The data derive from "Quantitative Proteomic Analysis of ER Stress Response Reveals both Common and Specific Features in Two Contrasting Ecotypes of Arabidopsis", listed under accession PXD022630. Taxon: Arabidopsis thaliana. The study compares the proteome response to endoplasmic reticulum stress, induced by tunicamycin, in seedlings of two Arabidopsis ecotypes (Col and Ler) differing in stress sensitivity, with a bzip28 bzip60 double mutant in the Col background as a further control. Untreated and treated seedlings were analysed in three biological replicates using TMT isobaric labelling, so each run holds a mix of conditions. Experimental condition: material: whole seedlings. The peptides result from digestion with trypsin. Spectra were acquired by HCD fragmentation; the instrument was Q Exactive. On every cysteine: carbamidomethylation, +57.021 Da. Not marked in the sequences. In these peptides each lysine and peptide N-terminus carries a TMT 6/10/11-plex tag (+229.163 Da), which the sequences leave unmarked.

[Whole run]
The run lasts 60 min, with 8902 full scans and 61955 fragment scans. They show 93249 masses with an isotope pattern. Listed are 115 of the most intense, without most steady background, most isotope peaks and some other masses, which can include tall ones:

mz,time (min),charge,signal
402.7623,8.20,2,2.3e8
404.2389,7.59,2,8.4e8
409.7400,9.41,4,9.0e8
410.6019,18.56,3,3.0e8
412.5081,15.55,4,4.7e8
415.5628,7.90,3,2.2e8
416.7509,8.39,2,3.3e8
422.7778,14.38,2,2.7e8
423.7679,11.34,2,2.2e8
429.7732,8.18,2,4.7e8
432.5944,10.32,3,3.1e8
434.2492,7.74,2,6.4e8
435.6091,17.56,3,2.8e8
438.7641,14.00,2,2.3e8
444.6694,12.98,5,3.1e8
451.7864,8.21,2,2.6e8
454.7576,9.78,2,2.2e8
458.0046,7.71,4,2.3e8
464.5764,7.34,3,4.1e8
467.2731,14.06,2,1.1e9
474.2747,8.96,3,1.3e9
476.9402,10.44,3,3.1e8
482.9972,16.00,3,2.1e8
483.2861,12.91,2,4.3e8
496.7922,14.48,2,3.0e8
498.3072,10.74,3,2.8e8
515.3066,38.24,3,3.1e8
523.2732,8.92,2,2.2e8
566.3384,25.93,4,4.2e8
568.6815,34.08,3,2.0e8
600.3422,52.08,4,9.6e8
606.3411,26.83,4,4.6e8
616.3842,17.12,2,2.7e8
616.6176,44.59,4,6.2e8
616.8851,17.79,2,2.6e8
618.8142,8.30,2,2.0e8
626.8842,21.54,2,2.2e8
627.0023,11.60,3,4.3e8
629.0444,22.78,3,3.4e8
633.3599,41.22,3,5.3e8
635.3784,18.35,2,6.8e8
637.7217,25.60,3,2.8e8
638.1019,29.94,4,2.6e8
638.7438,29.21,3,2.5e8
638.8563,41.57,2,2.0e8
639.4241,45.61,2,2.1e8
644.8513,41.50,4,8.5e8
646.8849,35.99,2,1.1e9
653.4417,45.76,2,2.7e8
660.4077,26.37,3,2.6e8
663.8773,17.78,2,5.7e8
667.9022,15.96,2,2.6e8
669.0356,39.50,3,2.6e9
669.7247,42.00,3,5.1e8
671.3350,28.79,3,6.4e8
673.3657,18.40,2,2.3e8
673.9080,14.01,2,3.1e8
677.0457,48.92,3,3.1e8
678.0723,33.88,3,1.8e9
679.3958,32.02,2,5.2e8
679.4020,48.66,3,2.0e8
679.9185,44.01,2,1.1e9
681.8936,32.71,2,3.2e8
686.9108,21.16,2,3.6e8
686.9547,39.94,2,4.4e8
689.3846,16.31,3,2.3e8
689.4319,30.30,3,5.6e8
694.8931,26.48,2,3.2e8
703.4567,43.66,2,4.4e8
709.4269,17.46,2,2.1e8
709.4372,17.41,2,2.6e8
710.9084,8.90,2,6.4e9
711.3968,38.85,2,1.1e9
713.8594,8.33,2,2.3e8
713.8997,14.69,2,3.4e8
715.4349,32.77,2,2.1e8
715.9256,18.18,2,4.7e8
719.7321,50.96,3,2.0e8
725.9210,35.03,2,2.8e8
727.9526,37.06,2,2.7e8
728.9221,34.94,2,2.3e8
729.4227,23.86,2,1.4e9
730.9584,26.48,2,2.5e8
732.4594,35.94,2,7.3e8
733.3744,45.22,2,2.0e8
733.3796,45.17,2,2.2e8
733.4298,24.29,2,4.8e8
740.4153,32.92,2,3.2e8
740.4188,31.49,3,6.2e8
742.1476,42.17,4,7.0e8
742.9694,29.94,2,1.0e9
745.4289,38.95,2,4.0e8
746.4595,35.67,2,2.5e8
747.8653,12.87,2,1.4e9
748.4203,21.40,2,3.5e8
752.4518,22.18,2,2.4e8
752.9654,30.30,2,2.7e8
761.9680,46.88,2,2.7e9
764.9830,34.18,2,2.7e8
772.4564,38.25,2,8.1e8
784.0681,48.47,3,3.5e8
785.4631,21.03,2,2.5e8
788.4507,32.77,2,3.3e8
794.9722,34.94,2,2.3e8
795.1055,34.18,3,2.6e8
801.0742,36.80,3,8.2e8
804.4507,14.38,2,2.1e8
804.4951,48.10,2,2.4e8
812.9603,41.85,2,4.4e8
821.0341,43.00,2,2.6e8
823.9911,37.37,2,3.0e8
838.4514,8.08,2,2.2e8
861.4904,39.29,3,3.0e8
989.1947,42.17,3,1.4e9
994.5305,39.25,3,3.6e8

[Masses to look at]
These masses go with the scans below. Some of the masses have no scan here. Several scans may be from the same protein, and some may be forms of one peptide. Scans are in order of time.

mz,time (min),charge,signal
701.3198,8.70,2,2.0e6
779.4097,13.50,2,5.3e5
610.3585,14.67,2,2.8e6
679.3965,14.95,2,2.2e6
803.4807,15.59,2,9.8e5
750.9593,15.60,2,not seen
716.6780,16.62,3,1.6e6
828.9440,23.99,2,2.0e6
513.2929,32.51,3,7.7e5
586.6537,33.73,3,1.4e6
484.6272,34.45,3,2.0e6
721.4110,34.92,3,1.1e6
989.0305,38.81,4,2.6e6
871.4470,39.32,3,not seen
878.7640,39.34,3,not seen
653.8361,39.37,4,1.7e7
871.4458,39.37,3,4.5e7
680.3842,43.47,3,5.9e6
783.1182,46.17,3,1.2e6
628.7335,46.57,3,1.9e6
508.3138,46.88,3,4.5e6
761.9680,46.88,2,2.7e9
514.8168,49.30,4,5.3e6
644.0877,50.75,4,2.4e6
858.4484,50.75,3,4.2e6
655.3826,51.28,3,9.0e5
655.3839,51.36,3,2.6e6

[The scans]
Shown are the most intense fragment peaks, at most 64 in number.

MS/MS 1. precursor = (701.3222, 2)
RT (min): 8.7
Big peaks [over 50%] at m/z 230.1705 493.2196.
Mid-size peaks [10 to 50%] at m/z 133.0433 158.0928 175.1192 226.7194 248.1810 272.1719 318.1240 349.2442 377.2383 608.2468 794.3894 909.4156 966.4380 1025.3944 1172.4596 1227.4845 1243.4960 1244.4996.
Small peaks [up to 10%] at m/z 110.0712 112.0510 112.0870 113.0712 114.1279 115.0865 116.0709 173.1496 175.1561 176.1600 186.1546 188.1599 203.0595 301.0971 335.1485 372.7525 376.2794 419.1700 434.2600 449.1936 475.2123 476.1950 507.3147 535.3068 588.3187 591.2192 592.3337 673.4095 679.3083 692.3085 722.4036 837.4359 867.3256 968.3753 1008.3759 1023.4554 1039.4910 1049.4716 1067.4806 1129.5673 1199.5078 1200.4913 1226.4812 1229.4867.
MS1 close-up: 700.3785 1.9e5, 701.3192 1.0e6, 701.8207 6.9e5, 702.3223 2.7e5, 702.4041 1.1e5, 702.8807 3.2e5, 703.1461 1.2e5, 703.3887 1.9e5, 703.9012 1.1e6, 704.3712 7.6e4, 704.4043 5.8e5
Matched peaks: 493.2196 y4, 230.1705 whole tag, 909.4156 b7, 608.2468 y5, 175.1192 y1, 794.3894 b6, 1025.3944 y10, 318.1240 y2-NH3, 377.2383 b1, 349.2442 a1, 133.0433 immonium C(cam), 966.4380 b8, 158.0928 y1-NH3, 434.2600 b2, 692.3085 parent-H2O^2, 535.3068 b3, 112.0870 immonium R-NH3, 592.3337 b4, 1039.4910 a9, 1067.4806 b9, 867.3256 y8, 1049.4716 b9-H2O, 476.1950 y4-NH3, 968.3753 y9, 591.2192 y5-NH3, 475.2123 y4-H2O, 335.1485 y2, 507.3147 a3, 419.1700 y3-NH3, 1008.3759 y10-NH3
Interpretation: FGTGSDDGTCR
Match confidence: 0.99
Source protein: Guanine nucleotide-binding protein subunit beta (GB1, P49177)

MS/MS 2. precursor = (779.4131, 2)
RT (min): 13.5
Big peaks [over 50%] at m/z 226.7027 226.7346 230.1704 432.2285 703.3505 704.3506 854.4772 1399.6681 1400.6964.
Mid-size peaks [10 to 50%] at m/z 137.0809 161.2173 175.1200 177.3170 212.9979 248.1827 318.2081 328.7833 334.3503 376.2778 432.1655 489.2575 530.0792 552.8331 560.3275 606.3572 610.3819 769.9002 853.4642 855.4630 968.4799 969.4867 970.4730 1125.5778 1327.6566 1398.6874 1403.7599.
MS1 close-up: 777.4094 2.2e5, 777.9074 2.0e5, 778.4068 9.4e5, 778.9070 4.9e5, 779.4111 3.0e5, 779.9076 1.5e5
Matched peaks: 230.1704 whole tag, 432.2285 b2, 854.4772 y6+i, 704.3506 b5+i, 703.3505 b5, 853.4642 y6, 376.2778 y1, 969.4867 y7+i, 769.9002 parent-NH3^2, 610.3819 y3, 968.4799 y7, 489.2575 b3
Interpretation: SDGVDGGESFK with an M+2 precursor
Match confidence: 0.99
Source protein: Polyadenylate-binding protein-interacting protein 11 (CID11, Q9LPI5)

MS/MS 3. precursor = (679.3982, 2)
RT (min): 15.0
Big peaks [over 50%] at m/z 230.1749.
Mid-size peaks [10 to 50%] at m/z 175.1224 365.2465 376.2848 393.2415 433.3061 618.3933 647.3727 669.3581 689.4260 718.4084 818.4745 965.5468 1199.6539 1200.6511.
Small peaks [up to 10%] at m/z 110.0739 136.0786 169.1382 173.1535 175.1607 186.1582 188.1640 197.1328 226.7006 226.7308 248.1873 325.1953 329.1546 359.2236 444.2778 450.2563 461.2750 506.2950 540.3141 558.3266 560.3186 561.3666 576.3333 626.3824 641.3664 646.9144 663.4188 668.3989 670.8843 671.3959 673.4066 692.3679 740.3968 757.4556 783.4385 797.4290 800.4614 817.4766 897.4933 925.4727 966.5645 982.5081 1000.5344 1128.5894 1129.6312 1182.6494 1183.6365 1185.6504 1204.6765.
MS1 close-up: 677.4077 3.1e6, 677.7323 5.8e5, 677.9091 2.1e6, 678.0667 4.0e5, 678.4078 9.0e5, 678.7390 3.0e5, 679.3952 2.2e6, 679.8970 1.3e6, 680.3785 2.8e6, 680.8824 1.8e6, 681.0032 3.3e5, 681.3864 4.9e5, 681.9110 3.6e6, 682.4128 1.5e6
Matched peaks: 230.1749 whole tag, 393.2415 b1, 669.3581 b3, 689.4260 y5, 965.5468 y7, 618.3933 y4, 376.2848 y1, 365.2465 a1, 433.3061 y2, 818.4745 y6, 540.3141 b2, 740.3968 b4, 925.4727 b6, 797.4290 b5, 966.5645 y7+i, 641.3664 a3, 670.8843 parent-NH3^2, 561.3666 y3, 897.4933 a6, 800.4614 y6-H2O, 982.5081 b7, 671.3959 parent-NH3^2+i, 136.0786 immonium Y
Interpretation: YFEAGQGK
Match confidence: 0.90
Source protein: Chlorophyll a-b binding protein, chloroplastic (AN1_LOCUS1714, A0A654EA44)

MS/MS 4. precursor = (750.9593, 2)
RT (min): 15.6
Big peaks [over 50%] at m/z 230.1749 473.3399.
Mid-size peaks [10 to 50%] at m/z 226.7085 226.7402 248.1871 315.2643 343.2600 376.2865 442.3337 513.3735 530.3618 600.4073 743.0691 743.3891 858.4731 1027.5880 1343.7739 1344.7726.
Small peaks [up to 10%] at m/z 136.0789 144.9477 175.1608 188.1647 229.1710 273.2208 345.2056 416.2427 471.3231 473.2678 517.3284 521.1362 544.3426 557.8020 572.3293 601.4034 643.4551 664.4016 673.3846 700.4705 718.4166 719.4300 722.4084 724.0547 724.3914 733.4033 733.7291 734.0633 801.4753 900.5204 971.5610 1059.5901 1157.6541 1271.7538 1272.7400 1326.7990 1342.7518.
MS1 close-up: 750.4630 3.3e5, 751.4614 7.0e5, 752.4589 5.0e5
Matched peaks: 473.3399 y2, 230.1749 whole tag, 376.2865 y1, 530.3618 y3, 858.4731 b7, 572.3293 b4, 345.2056 b1, 544.3426 a4, 473.2678 b3, 700.4705 y5, 673.3846 b5, 971.5610 b8, 643.4551 y4, 416.2427 b2
Interpretation: DAGVTQGLGPK
Match confidence: 0.99
Source protein: Uncharacterized protein F15D2.11 (F15D2.11, Q9C7P8)
Likely co-fragmented peptide: IVASPNTDPK (2+, m/z 750.46): 442.3337 b2, 513.3735 b3, 600.4073 b4, 900.5204 y6, 1027.5880 b8, 1157.6541 y9

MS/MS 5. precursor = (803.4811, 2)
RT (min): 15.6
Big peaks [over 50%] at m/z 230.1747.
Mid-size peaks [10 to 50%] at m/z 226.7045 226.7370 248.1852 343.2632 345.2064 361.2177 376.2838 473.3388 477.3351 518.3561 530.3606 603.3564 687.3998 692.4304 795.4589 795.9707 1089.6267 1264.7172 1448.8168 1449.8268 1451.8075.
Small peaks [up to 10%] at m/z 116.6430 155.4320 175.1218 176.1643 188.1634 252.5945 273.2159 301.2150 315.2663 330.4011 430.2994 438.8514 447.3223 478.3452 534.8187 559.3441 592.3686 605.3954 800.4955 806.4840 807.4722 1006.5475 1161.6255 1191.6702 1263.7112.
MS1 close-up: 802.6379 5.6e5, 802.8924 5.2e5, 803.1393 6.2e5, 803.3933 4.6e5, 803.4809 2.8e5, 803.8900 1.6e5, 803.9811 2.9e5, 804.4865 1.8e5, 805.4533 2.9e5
Matched peaks: 230.1747 whole tag, 376.2838 y1, 687.3998 b4, 1264.7172 y10+i, 692.4304 y5, 343.2632 b1, 518.3561 y3, 1263.7112 y10, 447.3223 y2, 806.4840 y6, 559.3441 b3, 800.4955 b5, 315.2663 a1, 605.3954 y4, 430.2994 b2
Interpretation: LSEQLNSSAAK
Match confidence: 0.99
Source protein: ATP-dependent zinc metalloprotease FTSH 12, chloroplastic (FTSH12, Q9SAJ3)

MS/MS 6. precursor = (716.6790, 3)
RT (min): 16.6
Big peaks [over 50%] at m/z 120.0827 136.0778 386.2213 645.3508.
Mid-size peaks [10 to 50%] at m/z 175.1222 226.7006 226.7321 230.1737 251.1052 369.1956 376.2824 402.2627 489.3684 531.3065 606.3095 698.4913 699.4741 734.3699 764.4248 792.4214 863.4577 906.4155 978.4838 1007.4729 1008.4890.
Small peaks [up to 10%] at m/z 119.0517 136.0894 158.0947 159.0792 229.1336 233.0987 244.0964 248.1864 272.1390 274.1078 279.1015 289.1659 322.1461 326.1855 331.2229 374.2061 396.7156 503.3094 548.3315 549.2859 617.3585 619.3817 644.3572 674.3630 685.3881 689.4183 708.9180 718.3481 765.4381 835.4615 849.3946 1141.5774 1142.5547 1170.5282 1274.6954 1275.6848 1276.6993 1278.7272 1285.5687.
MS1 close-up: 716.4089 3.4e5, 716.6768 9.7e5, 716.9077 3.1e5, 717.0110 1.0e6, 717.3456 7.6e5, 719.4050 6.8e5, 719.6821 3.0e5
Matched peaks: 645.3508 b4, 120.0827 immonium F, 386.2213 y4, 136.0778 immonium Y, 230.1737 whole tag, 792.4214 b5, 734.3699 y7, 531.3065 b3, 1007.4729 y10, 606.3095 y6, 863.4577 b6, 251.1052 internal N[Deamidated]Y-CO, 978.4838 b7, 764.4248 a5, 369.1956 y4-NH3, 906.4155 y9, 402.2627 b2, 1008.4890 y10+i, 175.1222 y1, 617.3585 a4, 331.2229 b1, 765.4381 a5+i, 1285.5687 y12, 835.4615 a6, 289.1659 y3, 158.0947 y1-NH3, 1170.5282 y11, 279.1015 internal N[Deamidated]Y, 549.2859 y5, 849.3946 y8, 503.3094 a3, 159.0792 internal TG, 274.1078 internal TGD, 244.0964 internal EN, 322.1461 internal YTG, 272.1390 y3-NH3
Interpretation: TAENFAN[Deamidated]YTGDQGYPGGR
Match confidence: 0.99
Source protein: Chlorophyll a-b binding protein, chloroplastic (AN1_LOCUS1714, A0A654EA44)

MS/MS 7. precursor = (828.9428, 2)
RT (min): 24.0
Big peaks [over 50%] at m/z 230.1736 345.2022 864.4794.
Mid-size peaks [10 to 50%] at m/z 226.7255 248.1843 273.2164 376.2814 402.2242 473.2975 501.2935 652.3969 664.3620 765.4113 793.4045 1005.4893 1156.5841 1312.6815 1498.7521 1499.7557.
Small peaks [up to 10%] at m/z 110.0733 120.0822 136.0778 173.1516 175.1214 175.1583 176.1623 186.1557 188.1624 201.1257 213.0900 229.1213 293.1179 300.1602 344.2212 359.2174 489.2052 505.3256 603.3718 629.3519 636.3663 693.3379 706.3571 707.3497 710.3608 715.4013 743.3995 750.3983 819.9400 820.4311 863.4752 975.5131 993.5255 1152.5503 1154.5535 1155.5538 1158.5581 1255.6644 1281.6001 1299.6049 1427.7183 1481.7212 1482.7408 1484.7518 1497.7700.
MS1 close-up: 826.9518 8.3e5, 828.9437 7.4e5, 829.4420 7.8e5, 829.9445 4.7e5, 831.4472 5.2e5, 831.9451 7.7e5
Matched peaks: 345.2022 b1, 230.1736 whole tag, 864.4794 y5, 652.3969 y3, 1312.6815 y9, 793.4045 b5, 376.2814 y1, 1005.4893 b7, 664.3620 b4, 501.2935 b3, 473.2975 a3, 765.4113 a5, 402.2242 b2, 1156.5841 y7, 505.3256 y2, 993.5255 y6, 636.3663 a4, 1281.6001 b9, 136.0778 immonium Y, 819.9400 parent-H2O^2, 820.4311 parent-NH3^2, 120.0822 immonium F, 1152.5503 b8, 975.5131 y6-H2O, 489.2052 internal EPDF, 213.0900 internal PD, 293.1179 internal YE, 750.3983 y4-NH3, 1255.6644 y8
Interpretation: DGVYEPDFEK
Match confidence: 0.99
Source protein: Chlorophyll a-b binding protein, chloroplastic (AN1_LOCUS1714, A0A654EA44)

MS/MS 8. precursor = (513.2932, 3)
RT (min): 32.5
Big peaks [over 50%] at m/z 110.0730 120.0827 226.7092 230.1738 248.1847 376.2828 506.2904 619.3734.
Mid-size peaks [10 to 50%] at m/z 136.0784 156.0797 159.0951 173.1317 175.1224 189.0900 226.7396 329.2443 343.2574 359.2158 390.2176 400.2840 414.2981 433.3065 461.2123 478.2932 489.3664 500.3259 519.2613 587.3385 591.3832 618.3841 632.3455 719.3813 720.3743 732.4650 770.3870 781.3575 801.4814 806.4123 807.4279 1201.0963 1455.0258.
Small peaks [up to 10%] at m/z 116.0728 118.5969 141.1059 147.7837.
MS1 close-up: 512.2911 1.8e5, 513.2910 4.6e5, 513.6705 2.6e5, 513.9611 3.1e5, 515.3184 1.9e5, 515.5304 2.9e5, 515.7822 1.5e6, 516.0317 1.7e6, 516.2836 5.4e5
Matched peaks: 619.3734 b3, 120.0827 immonium F, 230.1738 whole tag, 506.2904 b2, 359.2158 b1, 519.2613 y4, 175.1224 y1, 390.2176 y3, 806.4123 y7, 732.4650 b4, 719.3813 y6, 591.3832 a3, 632.3455 y5, 478.2932 a2, 720.3743 y6+i, 801.4814 b5-H2O, 807.4279 y7+i
Interpretation: EFLISSLESQR
Match confidence: 0.99
Source protein: Probable inactive lysine-specific demethylase JMJ19 (JMJ19, Q8L7T6)

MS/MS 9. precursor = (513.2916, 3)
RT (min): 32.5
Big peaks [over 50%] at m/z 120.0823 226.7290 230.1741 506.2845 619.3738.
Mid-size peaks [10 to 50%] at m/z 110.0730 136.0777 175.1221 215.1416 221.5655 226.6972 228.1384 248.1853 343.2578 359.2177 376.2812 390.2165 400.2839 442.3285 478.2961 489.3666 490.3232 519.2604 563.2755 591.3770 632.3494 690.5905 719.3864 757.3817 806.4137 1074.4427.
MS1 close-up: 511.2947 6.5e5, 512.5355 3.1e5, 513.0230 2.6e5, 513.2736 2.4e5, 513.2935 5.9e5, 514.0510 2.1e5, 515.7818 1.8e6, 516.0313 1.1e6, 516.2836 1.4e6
Same precursor as scan 8 and at about the same time. The peaks in common include scan 8's b2, b3, y1, y3, y4, y5, y6 and y7.
Matched peaks: 120.0823 immonium F, 619.3738 b3, 230.1741 whole tag, 506.2845 b2, 806.4137 y7, 519.2604 y4, 359.2177 b1, 390.2165 y3, 175.1221 y1, 719.3864 y6, 632.3494 y5, 478.2961 a2, 591.3770 a3
Interpretation: EFLISSLESQR
Match confidence: 0.99
Source protein: Probable inactive lysine-specific demethylase JMJ19 (JMJ19, Q8L7T6)

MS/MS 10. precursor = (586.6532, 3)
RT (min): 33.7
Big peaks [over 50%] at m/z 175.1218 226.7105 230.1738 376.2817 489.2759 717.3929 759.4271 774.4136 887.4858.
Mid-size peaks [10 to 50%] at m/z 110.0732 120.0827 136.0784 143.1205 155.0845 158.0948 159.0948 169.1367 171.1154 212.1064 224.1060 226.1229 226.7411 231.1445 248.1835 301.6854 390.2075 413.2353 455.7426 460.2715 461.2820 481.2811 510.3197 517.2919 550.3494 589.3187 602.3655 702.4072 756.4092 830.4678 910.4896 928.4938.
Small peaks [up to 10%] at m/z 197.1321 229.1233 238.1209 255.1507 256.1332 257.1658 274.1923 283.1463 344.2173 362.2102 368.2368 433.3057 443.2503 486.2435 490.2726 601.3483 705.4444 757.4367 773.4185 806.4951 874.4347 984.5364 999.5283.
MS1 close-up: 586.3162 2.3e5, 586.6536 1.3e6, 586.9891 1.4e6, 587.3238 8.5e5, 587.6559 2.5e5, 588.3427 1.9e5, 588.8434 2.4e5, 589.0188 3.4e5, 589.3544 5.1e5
Matched peaks: 774.4136 b5, 759.4271 y6, 717.3929 b4, 489.2759 b2, 230.1738 whole tag, 887.4858 y8, 175.1218 y1, 589.3187 y4, 602.3655 b3, 390.2075 b1, 460.2715 y3, 155.0845 internal GP, 461.2820 a2, 830.4678 y7, 159.0948 immonium W, 910.4896 b7-H2O, 143.1205 internal GI-CO, 702.4072 y5, 756.4092 b5-H2O, 212.1064 internal GPG, 928.4938 b7, 171.1154 internal GI, 226.1229 internal PGA, 158.0948 y1-NH3, 490.2726 b2+i, 984.5364 y9, 283.1463 internal GPGA, 362.2102 a1, 257.1658 y2-NH3, 999.5283 b8, 443.2503 y3-NH3, 274.1923 y2, 229.1233 internal LD, 486.2435 internal GIEW
Interpretation: CVLDGPGAGIEWVR
Match confidence: 0.99
Source protein: Leucine-rich repeat and WD repeat-containing protein 1 (AT9943_LOCUS5251, A0A7G2E253)

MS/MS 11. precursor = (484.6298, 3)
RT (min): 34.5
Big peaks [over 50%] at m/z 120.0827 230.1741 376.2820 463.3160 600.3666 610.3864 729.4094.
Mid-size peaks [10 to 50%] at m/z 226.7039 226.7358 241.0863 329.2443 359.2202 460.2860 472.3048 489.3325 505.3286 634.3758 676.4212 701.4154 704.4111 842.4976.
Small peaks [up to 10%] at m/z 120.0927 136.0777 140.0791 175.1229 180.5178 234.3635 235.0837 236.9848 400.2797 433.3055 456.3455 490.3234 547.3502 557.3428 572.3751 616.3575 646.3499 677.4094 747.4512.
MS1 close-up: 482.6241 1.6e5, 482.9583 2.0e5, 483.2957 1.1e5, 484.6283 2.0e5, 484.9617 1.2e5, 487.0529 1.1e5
Matched peaks: 120.0827 immonium F, 463.3160 y2, 729.4094 b4, 376.2820 y1, 230.1741 whole tag, 600.3666 b3, 610.3864 y3, 472.3048 b2, 359.2202 b1, 701.4154 a4, 842.4976 b5, 572.3751 a3
Interpretation: ELQELFSK
Match confidence: 0.99
Source protein: Polyadenylate-binding protein-interacting protein 11 (CID11, Q9LPI5)

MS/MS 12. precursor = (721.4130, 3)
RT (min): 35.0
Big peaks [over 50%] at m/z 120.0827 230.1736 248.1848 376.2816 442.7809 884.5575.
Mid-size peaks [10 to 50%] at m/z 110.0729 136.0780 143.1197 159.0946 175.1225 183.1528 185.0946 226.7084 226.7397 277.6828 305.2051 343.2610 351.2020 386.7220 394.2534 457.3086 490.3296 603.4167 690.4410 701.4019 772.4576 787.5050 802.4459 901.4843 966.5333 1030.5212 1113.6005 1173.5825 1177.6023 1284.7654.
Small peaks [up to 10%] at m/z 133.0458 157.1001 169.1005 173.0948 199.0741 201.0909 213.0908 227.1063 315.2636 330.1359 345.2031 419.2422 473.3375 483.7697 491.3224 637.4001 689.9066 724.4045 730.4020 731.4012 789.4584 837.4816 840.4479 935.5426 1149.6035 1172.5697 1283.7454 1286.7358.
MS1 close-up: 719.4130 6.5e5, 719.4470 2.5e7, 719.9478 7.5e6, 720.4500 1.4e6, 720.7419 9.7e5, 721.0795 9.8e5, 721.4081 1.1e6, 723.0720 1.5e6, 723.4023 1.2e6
Matched peaks: 230.1736 whole tag, 120.0827 immonium F, 442.7809 y6^2, 884.5575 y6, 376.2816 y1, 787.5050 y5, 457.3086 b2, 690.4410 y4, 394.2534 y5^2, 1030.5212 b7, 701.4019 b4, 490.3296 y2, 966.5333 b7-CH4SO, 1113.6005 b8-CH4SO, 603.4167 y3, 343.2610 b1, 185.0946 internal PS, 901.4843 b6, 1177.6023 b8, 730.4020 y11^2, 157.1001 internal PS-CO, 201.0909 internal AE, 837.4816 b6-CH4SO, 315.2636 a1, 330.1359 internal AEE, 173.0948 internal AE-CO, 1149.6035 a8, 637.4001 b4-CH4SO
Interpretation: LNPM[Oxidation]AEEFVPPSLNK with an M+2 precursor
Match confidence: 0.99
Source protein: Polyadenylate-binding protein-interacting protein 11 (CID11, Q9LPI5)

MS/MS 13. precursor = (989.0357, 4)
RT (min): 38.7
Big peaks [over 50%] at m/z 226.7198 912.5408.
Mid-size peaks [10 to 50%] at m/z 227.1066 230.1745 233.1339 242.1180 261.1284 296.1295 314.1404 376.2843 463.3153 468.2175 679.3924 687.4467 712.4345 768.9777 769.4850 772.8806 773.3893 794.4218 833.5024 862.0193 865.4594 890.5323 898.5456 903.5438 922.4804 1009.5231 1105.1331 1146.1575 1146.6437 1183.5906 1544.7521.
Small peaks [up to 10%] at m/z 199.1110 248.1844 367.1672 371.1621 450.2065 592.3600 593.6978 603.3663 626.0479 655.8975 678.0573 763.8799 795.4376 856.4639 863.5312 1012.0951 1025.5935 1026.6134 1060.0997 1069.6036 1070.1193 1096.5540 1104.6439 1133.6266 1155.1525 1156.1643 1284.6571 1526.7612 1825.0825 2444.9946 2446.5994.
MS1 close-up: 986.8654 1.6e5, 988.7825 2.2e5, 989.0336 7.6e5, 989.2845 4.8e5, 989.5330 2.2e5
Matched peaks: 912.5408 b15^2, 862.0193 b14^2, 1544.7521 y13, 1146.6437 b20-NH3^2, 833.5024 b13^2, 769.4850 b12^2+i, 712.4345 b11^2, 679.3924 y4, 227.1066 internal PE, 768.9777 b12^2, 903.5438 b15-H2O^2, 463.3153 y2, 922.4804 y7, 1146.1575 b20-H2O^2, 794.4218 y5, 230.1745 whole tag, 1009.5231 y8, 376.2843 y1, 261.1284 internal PY, 296.1295 internal PES-H2O, 1183.5906 y10, 773.3893 y13^2+i, 233.1339 internal PY-CO, 1105.1331 b19^2+i, 772.8806 y13^2, 865.4594 y6, 314.1404 internal PES, 687.4467 b4, 1025.5935 b17^2, 1096.5540 y9, 655.8975 b10^2, 1060.0997 b18-H2O^2, 592.3600 y3, 863.5312 b6-H2O, 1155.1525 b20^2, 199.1110 internal TP, 795.4376 y5+i, 763.8799 y13-H2O^2, 1104.6439 b19^2, 1526.7612 y13-H2O
Interpretation: STLRPPSLQTLLEGTPESATVPYTSSSGADSESK with an M+1 precursor
Match confidence: 0.99
Source protein: hypothetical protein (AT9943_LOCUS10370, A0A7G2EKQ1)

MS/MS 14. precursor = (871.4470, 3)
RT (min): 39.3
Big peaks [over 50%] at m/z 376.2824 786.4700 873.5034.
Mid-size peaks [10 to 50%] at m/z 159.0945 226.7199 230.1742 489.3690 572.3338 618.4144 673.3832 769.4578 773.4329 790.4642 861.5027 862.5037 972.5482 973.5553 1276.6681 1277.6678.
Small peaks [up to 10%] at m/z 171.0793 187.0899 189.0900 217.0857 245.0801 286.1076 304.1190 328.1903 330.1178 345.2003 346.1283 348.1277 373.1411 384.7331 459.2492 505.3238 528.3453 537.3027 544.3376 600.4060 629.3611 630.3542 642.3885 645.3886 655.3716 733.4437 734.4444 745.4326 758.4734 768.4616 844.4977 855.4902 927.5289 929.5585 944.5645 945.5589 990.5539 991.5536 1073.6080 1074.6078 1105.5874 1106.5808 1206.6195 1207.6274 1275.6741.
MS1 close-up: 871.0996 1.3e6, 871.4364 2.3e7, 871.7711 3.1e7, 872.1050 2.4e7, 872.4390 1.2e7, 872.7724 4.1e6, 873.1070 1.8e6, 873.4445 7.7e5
Matched peaks: 376.2824 y1, 786.4700 b5, 159.0945 immonium W, 673.3832 b4, 790.4642 y5, 489.3690 y2, 230.1742 whole tag, 618.4144 y3, 972.5482 b6, 862.5037 y6+i, 861.5027 y6, 572.3338 b3, 773.4329 y5-NH3, 655.3716 b4-H2O, 245.0801 internal DE, 217.0857 internal TD, 768.4616 b5-H2O, 459.2492 b2, 945.5589 a6+i, 944.5645 a6, 304.1190 internal TSD, 733.4437 y4, 1275.6741 b9, 171.0793 internal TS-H2O, 758.4734 a5, 544.3376 a3, 1106.5808 y8+i, 600.4060 y3-H2O, 1207.6274 y9+i, 286.1076 internal TSD-H2O, 346.1283 internal TDE, 1073.6080 b7, 345.2003 b1, 990.5539 y7, 1105.5874 y8, 348.1277 internal DMT, 330.1178 internal DMT-H2O, 1206.6195 y9, 373.1411 internal DEAG, 189.0900 internal TS, 645.3886 a4
Interpretation: DNLTLWTSDMTDEAGDEIK
Match confidence: 0.99
Source protein: 14-3-3-like protein GF14 psi (GRF3, P42644)

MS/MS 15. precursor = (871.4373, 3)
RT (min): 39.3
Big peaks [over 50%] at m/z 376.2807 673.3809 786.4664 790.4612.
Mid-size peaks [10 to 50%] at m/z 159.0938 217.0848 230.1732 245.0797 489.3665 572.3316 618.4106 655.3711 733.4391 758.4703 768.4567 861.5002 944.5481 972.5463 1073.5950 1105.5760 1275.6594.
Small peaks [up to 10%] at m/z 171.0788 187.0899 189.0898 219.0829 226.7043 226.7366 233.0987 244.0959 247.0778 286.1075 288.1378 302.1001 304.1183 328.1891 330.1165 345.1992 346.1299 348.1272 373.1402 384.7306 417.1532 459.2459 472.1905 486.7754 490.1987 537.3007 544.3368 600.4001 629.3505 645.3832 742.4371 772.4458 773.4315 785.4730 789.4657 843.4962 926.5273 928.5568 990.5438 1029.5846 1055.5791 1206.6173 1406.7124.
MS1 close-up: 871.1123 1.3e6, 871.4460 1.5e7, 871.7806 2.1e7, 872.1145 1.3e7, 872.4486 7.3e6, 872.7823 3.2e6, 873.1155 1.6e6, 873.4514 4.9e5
The same precursor as scan 14 and at about the same time. The peaks in common include scan 14's y2, y3, y4, y5, y6, y7, y8 and y9.
Matched peaks: 786.4664 b5, 376.2807 y1, 790.4612 y5, 673.3809 b4, 159.0938 immonium W, 972.5463 b6, 489.3665 y2, 618.4106 y3, 861.5002 y6, 1275.6594 b9, 572.3316 b3, 230.1732 whole tag, 733.4391 y4, 768.4567 b5-H2O, 655.3711 b4-H2O, 944.5481 a6, 245.0797 internal DE, 1073.5950 b7, 217.0848 internal TD, 758.4703 a5, 1105.5760 y8, 459.2459 b2, 990.5438 y7, 600.4001 y3-H2O, 304.1183 internal TSD, 544.3368 a3, 1206.6173 y9, 171.0788 internal TS-H2O, 286.1075 internal TSD-H2O, 346.1299 internal TDE, 486.7754 y7-H2O^2, 645.3832 a4, 288.1378 internal WT, 490.1987 internal WTSD, 345.1992 b1, 348.1272 internal DMT, 189.0898 internal TS, 1055.5791 b7-H2O, 772.4458 y5-H2O, 843.4962 y6-H2O, 330.1165 internal DMT-H2O, 773.4315 y5-NH3, 219.0829 internal DM-CO, 1406.7124 b10, 233.0987 internal MT, 373.1402 internal DEAG, 302.1001 internal GDE, 244.0959 internal AGD, 247.0778 internal DM
Interpretation: DNLTLWTSDMTDEAGDEIK
Match confidence: 0.99
Source protein: 14-3-3-like protein GF14 psi (GRF3, P42644)

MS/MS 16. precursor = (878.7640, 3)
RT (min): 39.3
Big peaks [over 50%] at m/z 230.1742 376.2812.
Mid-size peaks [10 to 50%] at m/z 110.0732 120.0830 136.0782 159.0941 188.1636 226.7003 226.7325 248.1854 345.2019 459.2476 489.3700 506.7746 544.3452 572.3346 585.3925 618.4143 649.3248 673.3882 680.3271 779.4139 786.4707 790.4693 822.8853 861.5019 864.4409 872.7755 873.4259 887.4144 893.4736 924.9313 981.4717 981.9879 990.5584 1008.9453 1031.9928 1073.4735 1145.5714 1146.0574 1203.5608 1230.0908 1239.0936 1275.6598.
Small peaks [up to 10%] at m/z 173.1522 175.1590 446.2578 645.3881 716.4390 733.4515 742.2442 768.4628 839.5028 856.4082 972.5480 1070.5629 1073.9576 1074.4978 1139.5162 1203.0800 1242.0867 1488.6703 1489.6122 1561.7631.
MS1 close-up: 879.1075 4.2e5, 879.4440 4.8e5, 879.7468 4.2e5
Matched peaks: nothing assigned
Interpretation: no reliable match

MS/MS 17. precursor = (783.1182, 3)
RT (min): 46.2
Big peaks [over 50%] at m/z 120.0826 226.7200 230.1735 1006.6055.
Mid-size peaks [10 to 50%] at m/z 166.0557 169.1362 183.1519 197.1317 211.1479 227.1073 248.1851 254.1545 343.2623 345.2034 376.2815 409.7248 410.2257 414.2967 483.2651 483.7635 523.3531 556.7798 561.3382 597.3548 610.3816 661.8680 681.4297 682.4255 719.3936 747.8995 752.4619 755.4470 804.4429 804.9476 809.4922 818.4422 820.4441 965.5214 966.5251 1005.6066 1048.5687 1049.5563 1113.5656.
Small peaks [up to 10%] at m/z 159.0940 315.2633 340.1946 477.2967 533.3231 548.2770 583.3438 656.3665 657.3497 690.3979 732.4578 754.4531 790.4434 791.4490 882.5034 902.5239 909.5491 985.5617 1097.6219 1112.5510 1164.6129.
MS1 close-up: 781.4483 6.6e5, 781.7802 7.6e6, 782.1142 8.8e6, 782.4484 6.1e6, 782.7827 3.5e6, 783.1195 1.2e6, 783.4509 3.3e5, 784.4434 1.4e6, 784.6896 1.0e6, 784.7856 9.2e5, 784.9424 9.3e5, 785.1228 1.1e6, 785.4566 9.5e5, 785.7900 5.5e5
Matched peaks: 120.0826 immonium F, 230.1735 whole tag, 376.2815 y1, 818.4422 y6, 410.2257 y6^2+i, 409.7248 y6^2, 561.3382 y3, 965.5214 y7, 483.2651 y7^2, 343.2623 b1, 345.2034 y5^2, 414.2967 b2, 315.2633 a1
Interpretation: LAMVAMLIFYFEAGQGK
Match confidence: 0.90
Source protein: Chlorophyll a-b binding protein, chloroplastic (AN1_LOCUS1714, A0A654EA44)

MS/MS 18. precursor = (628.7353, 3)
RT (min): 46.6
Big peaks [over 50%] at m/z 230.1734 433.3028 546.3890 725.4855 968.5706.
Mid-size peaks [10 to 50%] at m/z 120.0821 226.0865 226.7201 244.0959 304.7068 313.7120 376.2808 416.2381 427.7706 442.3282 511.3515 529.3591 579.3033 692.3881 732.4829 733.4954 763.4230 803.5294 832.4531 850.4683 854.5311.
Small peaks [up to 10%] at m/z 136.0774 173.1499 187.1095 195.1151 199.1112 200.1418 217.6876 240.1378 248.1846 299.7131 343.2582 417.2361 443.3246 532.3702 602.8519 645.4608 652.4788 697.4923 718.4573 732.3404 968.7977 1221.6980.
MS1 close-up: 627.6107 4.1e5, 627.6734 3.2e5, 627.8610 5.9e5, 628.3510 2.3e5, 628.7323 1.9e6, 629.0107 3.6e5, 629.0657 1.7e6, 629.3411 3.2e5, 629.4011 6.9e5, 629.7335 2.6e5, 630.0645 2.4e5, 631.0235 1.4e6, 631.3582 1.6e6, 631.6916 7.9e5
Matched peaks: 433.3028 y2, 546.3890 y3, 968.5706 b7, 725.4855 b5, 230.1734 whole tag, 854.5311 b6, 529.3591 b3, 376.2808 y1, 803.5294 y6, 244.0959 internal EN, 226.0865 internal EN-H2O, 442.3282 b2, 511.3515 b3-H2O, 697.4923 a5, 343.2582 b1, 645.4608 y4, 443.3246 b2+i, 187.1095 internal VS
Interpretation: LVSPVENIASVIGK
Match confidence: 0.99
Source protein: Uncharacterized protein F8M21_160 (F8M21_160, Q9LXF5)

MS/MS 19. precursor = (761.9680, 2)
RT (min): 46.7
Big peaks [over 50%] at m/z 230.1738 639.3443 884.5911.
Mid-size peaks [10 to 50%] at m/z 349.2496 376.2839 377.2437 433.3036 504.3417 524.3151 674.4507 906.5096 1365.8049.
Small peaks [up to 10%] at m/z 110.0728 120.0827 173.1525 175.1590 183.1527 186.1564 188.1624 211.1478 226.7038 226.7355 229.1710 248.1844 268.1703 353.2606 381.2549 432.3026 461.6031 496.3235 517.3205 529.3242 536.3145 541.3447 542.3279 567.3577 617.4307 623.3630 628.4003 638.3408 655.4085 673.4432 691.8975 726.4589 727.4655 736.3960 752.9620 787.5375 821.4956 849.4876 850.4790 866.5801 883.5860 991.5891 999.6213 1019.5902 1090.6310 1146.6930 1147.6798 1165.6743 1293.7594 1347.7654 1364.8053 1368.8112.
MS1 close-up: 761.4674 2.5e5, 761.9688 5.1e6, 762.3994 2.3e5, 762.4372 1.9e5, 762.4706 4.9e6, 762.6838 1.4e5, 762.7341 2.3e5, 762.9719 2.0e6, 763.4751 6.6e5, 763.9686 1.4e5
Matched peaks: 639.3443 b3, 884.5911 y7, 230.1738 whole tag, 377.2437 b1, 674.4507 y5, 433.3036 y2, 504.3417 y3, 524.3151 b2, 349.2496 a1, 376.2839 y1, 906.5096 b6, 617.4307 y4, 1019.5902 b7, 849.4876 b5, 999.6213 y8, 496.3235 a2, 787.5375 y6, 1146.6930 y9, 1090.6310 b8, 1147.6798 y9+i, 991.5891 a7, 268.1703 internal PLG, 736.3960 b4, 120.0827 immonium F, 821.4956 a5, 183.1527 internal PL-CO, 850.4790 b5+i, 381.2549 internal PLGL, 211.1478 internal PL, 752.9620 parent-H2O^2
Interpretation: FFDPLGLAGK
Match confidence: 0.99
Source protein: Chlorophyll a-b binding protein, chloroplastic (AN1_LOCUS1714, A0A654EA44)

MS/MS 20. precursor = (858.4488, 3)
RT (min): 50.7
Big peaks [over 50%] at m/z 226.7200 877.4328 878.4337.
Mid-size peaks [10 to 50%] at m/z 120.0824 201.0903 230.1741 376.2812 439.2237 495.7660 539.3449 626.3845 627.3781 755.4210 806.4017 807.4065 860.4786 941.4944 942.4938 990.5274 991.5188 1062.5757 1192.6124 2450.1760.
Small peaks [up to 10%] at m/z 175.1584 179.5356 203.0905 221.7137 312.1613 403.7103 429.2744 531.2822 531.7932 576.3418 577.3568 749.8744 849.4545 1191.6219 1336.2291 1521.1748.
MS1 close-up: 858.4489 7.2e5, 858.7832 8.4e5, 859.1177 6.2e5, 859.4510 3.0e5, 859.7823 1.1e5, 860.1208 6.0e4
Matched peaks: 878.4337 b6+i, 877.4328 b6, 376.2812 y1, 230.1741 whole tag, 941.4944 y6, 807.4065 b5+i, 806.4017 b5, 990.5274 b7, 626.3845 y3, 539.3449 y2, 627.3781 y3+i, 755.4210 y4, 120.0824 immonium F, 849.4545 a6, 429.2744 b2, 576.3418 b3
Interpretation: QAFDDAIAELDTLGEESYK
Match confidence: 0.99
Source protein: 14-3-3-like protein GF14 psi (GRF3, P42644)

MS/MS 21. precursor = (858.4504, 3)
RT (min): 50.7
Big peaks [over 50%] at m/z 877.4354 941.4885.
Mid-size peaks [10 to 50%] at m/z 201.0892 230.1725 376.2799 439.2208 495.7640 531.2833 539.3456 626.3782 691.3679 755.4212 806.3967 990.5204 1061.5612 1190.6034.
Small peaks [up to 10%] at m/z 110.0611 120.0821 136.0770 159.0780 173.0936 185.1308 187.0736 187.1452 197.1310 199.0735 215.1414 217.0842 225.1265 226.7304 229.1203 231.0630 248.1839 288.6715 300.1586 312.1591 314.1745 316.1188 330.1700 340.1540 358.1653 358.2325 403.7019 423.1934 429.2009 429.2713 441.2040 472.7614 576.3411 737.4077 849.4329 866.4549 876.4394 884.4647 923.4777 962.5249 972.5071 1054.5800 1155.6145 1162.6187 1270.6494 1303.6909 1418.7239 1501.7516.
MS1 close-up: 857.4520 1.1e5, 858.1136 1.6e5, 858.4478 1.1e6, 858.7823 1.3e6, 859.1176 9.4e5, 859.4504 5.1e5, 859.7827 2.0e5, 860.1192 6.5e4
Same precursor as scan 20 and at about the same time. The peaks in common include scan 20's b5, b6, b7, y1, y2, y3, y4 and y6.
Matched peaks: 877.4354 b6, 941.4885 y6, 990.5204 b7, 806.3967 b5, 626.3782 y3, 376.2799 y1, 1190.6034 b9, 755.4212 y4, 201.0892 internal AE, 539.3456 y2, 1061.5612 b8, 230.1725 whole tag, 691.3679 b4, 884.4647 y5, 312.1591 internal LDT-H2O, 1054.5800 y7, 576.3411 b3, 429.2713 b2, 217.0842 internal DT, 314.1745 internal IAE, 358.2325 b1, 215.1414 internal TL, 923.4777 y6-H2O, 737.4077 y4-H2O, 197.1310 internal TL-H2O, 187.0736 internal DA, 962.5249 a7, 1270.6494 y9, 330.1700 internal LDT, 187.1452 internal TL-CO, 173.0936 internal AE-CO, 229.1203 internal LD, 1155.6145 y8, 429.2009 internal AELD, 199.0735 internal DT-H2O, 340.1540 internal ELD-H2O, 120.0821 immonium F, 185.1308 internal AI, 866.4549 y5-H2O, 849.4329 a6, 1418.7239 b11, 1303.6909 b10, 1162.6187 a9, 231.0630 internal DD, 136.0770 immonium Y, 358.1653 internal ELD, 159.0780 internal DA-CO, 1501.7516 b12-H2O, 972.5071 b7-H2O, 300.1586 internal DAI, 316.1188 internal GEE
Interpretation: QAFDDAIAELDTLGEESYK
Match confidence: 0.99
Source protein: 14-3-3-like protein GF14 psi (GRF3, P42644)

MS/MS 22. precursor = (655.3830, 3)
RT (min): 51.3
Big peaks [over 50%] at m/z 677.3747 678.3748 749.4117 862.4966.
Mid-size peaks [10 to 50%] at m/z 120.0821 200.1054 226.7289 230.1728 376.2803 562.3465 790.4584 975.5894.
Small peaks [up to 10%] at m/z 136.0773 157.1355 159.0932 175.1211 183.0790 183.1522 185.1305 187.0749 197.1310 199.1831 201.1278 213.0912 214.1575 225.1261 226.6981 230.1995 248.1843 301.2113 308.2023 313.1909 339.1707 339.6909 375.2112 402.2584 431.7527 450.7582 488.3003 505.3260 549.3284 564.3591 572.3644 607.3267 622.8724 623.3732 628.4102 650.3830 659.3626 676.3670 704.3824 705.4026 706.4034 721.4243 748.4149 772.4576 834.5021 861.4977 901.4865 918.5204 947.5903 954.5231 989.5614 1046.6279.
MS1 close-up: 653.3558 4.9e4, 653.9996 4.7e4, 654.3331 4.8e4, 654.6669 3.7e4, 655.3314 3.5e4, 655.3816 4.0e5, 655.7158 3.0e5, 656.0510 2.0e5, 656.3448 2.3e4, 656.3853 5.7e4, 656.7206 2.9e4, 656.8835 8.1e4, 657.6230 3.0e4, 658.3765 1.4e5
Matched peaks: 749.4117 b5, 862.4966 b6, 678.3748 b4, 677.3747 y4, 562.3465 y3, 376.2803 y1, 230.1728 whole tag, 790.4584 y5, 120.0821 immonium F, 200.1054 internal AQ, 975.5894 b7, 834.5021 a6, 1046.6279 b8, 901.4865 y6-NH3, 918.5204 y6, 505.3260 y2, 989.5614 y7, 402.2584 b2, 721.4243 a5, 185.1305 internal AL, 549.3284 b3, 659.3626 y4-H2O, 450.7582 y6-H2O^2, 301.2113 b1, 157.1355 internal AL-CO, 650.3830 a4, 313.1909 internal IAQ, 488.3003 y2-NH3, 187.0749 internal GE, 947.5903 a7
Interpretation: ATFEALIAQLDGEK
Match confidence: 0.99
Source protein: ATP-dependent zinc metalloprotease FTSH 12, chloroplastic (FTSH12, Q9SAJ3)

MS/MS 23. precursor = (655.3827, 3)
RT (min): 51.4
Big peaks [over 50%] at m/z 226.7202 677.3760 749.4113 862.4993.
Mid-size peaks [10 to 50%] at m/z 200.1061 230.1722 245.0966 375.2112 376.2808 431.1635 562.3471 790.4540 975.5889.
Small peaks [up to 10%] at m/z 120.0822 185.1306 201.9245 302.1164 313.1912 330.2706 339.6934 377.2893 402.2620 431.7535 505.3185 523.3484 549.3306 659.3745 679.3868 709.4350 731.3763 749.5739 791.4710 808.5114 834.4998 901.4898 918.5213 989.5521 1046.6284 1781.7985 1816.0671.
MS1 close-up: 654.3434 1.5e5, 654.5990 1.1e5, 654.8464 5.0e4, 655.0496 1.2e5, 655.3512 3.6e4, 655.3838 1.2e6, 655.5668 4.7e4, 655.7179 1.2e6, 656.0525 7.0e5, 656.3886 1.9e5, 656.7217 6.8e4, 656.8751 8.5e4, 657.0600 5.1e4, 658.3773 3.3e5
The same precursor as scan 22 and at about the same time. Shared peaks include scan 22's b8, y1, y2, y3, y4, y5, y6 and y7.
Matched peaks: 749.4113 b5, 862.4993 b6, 677.3760 y4, 562.3471 y3, 376.2808 y1, 230.1722 whole tag, 790.4540 y5, 975.5889 b7, 200.1061 internal AQ, 791.4710 y5+i, 120.0822 immonium F, 834.4998 a6, 505.3185 y2, 918.5213 y6, 989.5521 y7, 901.4898 y6-NH3, 313.1912 internal IAQ, 549.3306 b3, 377.2893 y1+i, 402.2620 b2, 185.1306 internal AL, 659.3745 y4-H2O, 1046.6284 b8
Interpretation: ATFEALIAQLDGEK
Match confidence: 0.99
Source protein: ATP-dependent zinc metalloprotease FTSH 12, chloroplastic (FTSH12, Q9SAJ3)

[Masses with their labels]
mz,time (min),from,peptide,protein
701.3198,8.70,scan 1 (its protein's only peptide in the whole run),FGTGSDDGTCR,GB1 (rests on one peptide)
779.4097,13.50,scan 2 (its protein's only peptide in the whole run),SDGVDGGESFK with an M+2 precursor,CID11 (rests on one peptide)
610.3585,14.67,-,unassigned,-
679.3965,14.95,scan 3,YFEAGQGK,"Chlorophyll a-b binding protein, chloroplastic (A0A654EA44)"
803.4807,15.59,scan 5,LSEQLNSSAAK,FTSH12
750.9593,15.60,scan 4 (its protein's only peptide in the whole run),DAGVTQGLGPK,F15D2.11 (rests on one peptide)
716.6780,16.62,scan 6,TAENFAN[Deamidated]YTGDQGYPGGR,"Chlorophyll a-b binding protein, chloroplastic (A0A654EA44)"
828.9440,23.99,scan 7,DGVYEPDFEK,"Chlorophyll a-b binding protein, chloroplastic (A0A654EA44)"
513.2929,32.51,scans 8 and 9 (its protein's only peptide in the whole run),EFLISSLESQR,JMJ19 (rests on one peptide)
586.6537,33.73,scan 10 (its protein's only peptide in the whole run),CVLDGPGAGIEWVR,Leucine-rich repeat and WD repeat-containing protein 1 (A0A7G2E253) (rests on one peptide)
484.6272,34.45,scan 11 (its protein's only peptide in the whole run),ELQELFSK,CID11 (rests on one peptide)
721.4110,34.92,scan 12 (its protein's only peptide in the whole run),LNPM[Oxidation]AEEFVPPSLNK with an M+2 precursor,CID11 (rests on one peptide)
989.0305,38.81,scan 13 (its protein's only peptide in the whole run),STLRPPSLQTLLEGTPESATVPYTSSSGADSESK with an M+1 precursor,hypothetical protein (A0A7G2EKQ1) (rests on one peptide)
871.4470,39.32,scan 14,DNLTLWTSDMTDEAGDEIK,GRF3
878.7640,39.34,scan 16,unassigned,-
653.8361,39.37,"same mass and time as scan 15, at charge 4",DNLTLWTSDMTDEAGDEIK,GRF3
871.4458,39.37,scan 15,DNLTLWTSDMTDEAGDEIK,GRF3
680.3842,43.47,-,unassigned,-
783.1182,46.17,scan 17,LAMVAMLIFYFEAGQGK,"Chlorophyll a-b binding protein, chloroplastic (A0A654EA44)"
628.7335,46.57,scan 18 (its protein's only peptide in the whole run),LVSPVENIASVIGK,Uncharacterized protein F8M21_160 (Q9LXF5) (rests on one peptide)
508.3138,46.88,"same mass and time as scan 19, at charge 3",FFDPLGLAGK,"Chlorophyll a-b binding protein, chloroplastic (A0A654EA44)"
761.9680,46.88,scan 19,FFDPLGLAGK,"Chlorophyll a-b binding protein, chloroplastic (A0A654EA44)"
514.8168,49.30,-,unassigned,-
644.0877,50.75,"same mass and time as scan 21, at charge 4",QAFDDAIAELDTLGEESYK,GRF3
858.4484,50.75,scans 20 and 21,QAFDDAIAELDTLGEESYK,GRF3
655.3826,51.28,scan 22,ATFEALIAQLDGEK,FTSH12
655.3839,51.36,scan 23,ATFEALIAQLDGEK,FTSH12

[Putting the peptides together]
- Scans 2, 11 and 12: 3 peptides of Polyadenylate-binding protein-interacting protein 11 (CID11, Q9LPI5). These scans cover residues 70-80 and 85-107 of its 358 residues.
- Scans 3, 6, 7, 17 and 19: 5 peptides of Chlorophyll a-b binding protein, chloroplastic (AN1_LOCUS1714, A0A654EA44). These scans cover residues 181-208, 211-220 and 234-250 of its 258 residues.
- Scans 5, 22 and 23: 2 peptides of ATP-dependent zinc metalloprotease FTSH 12, chloroplastic (FTSH12, Q9SAJ3). These scans cover residues 306-316 and 609-622 of its 1008 residues.
- Scans 14, 15, 20 and 21: 2 peptides of 14-3-3-like protein GF14 psi (GRF3, P42644). These scans cover residues 199-217 and 228-246 of its 255 residues.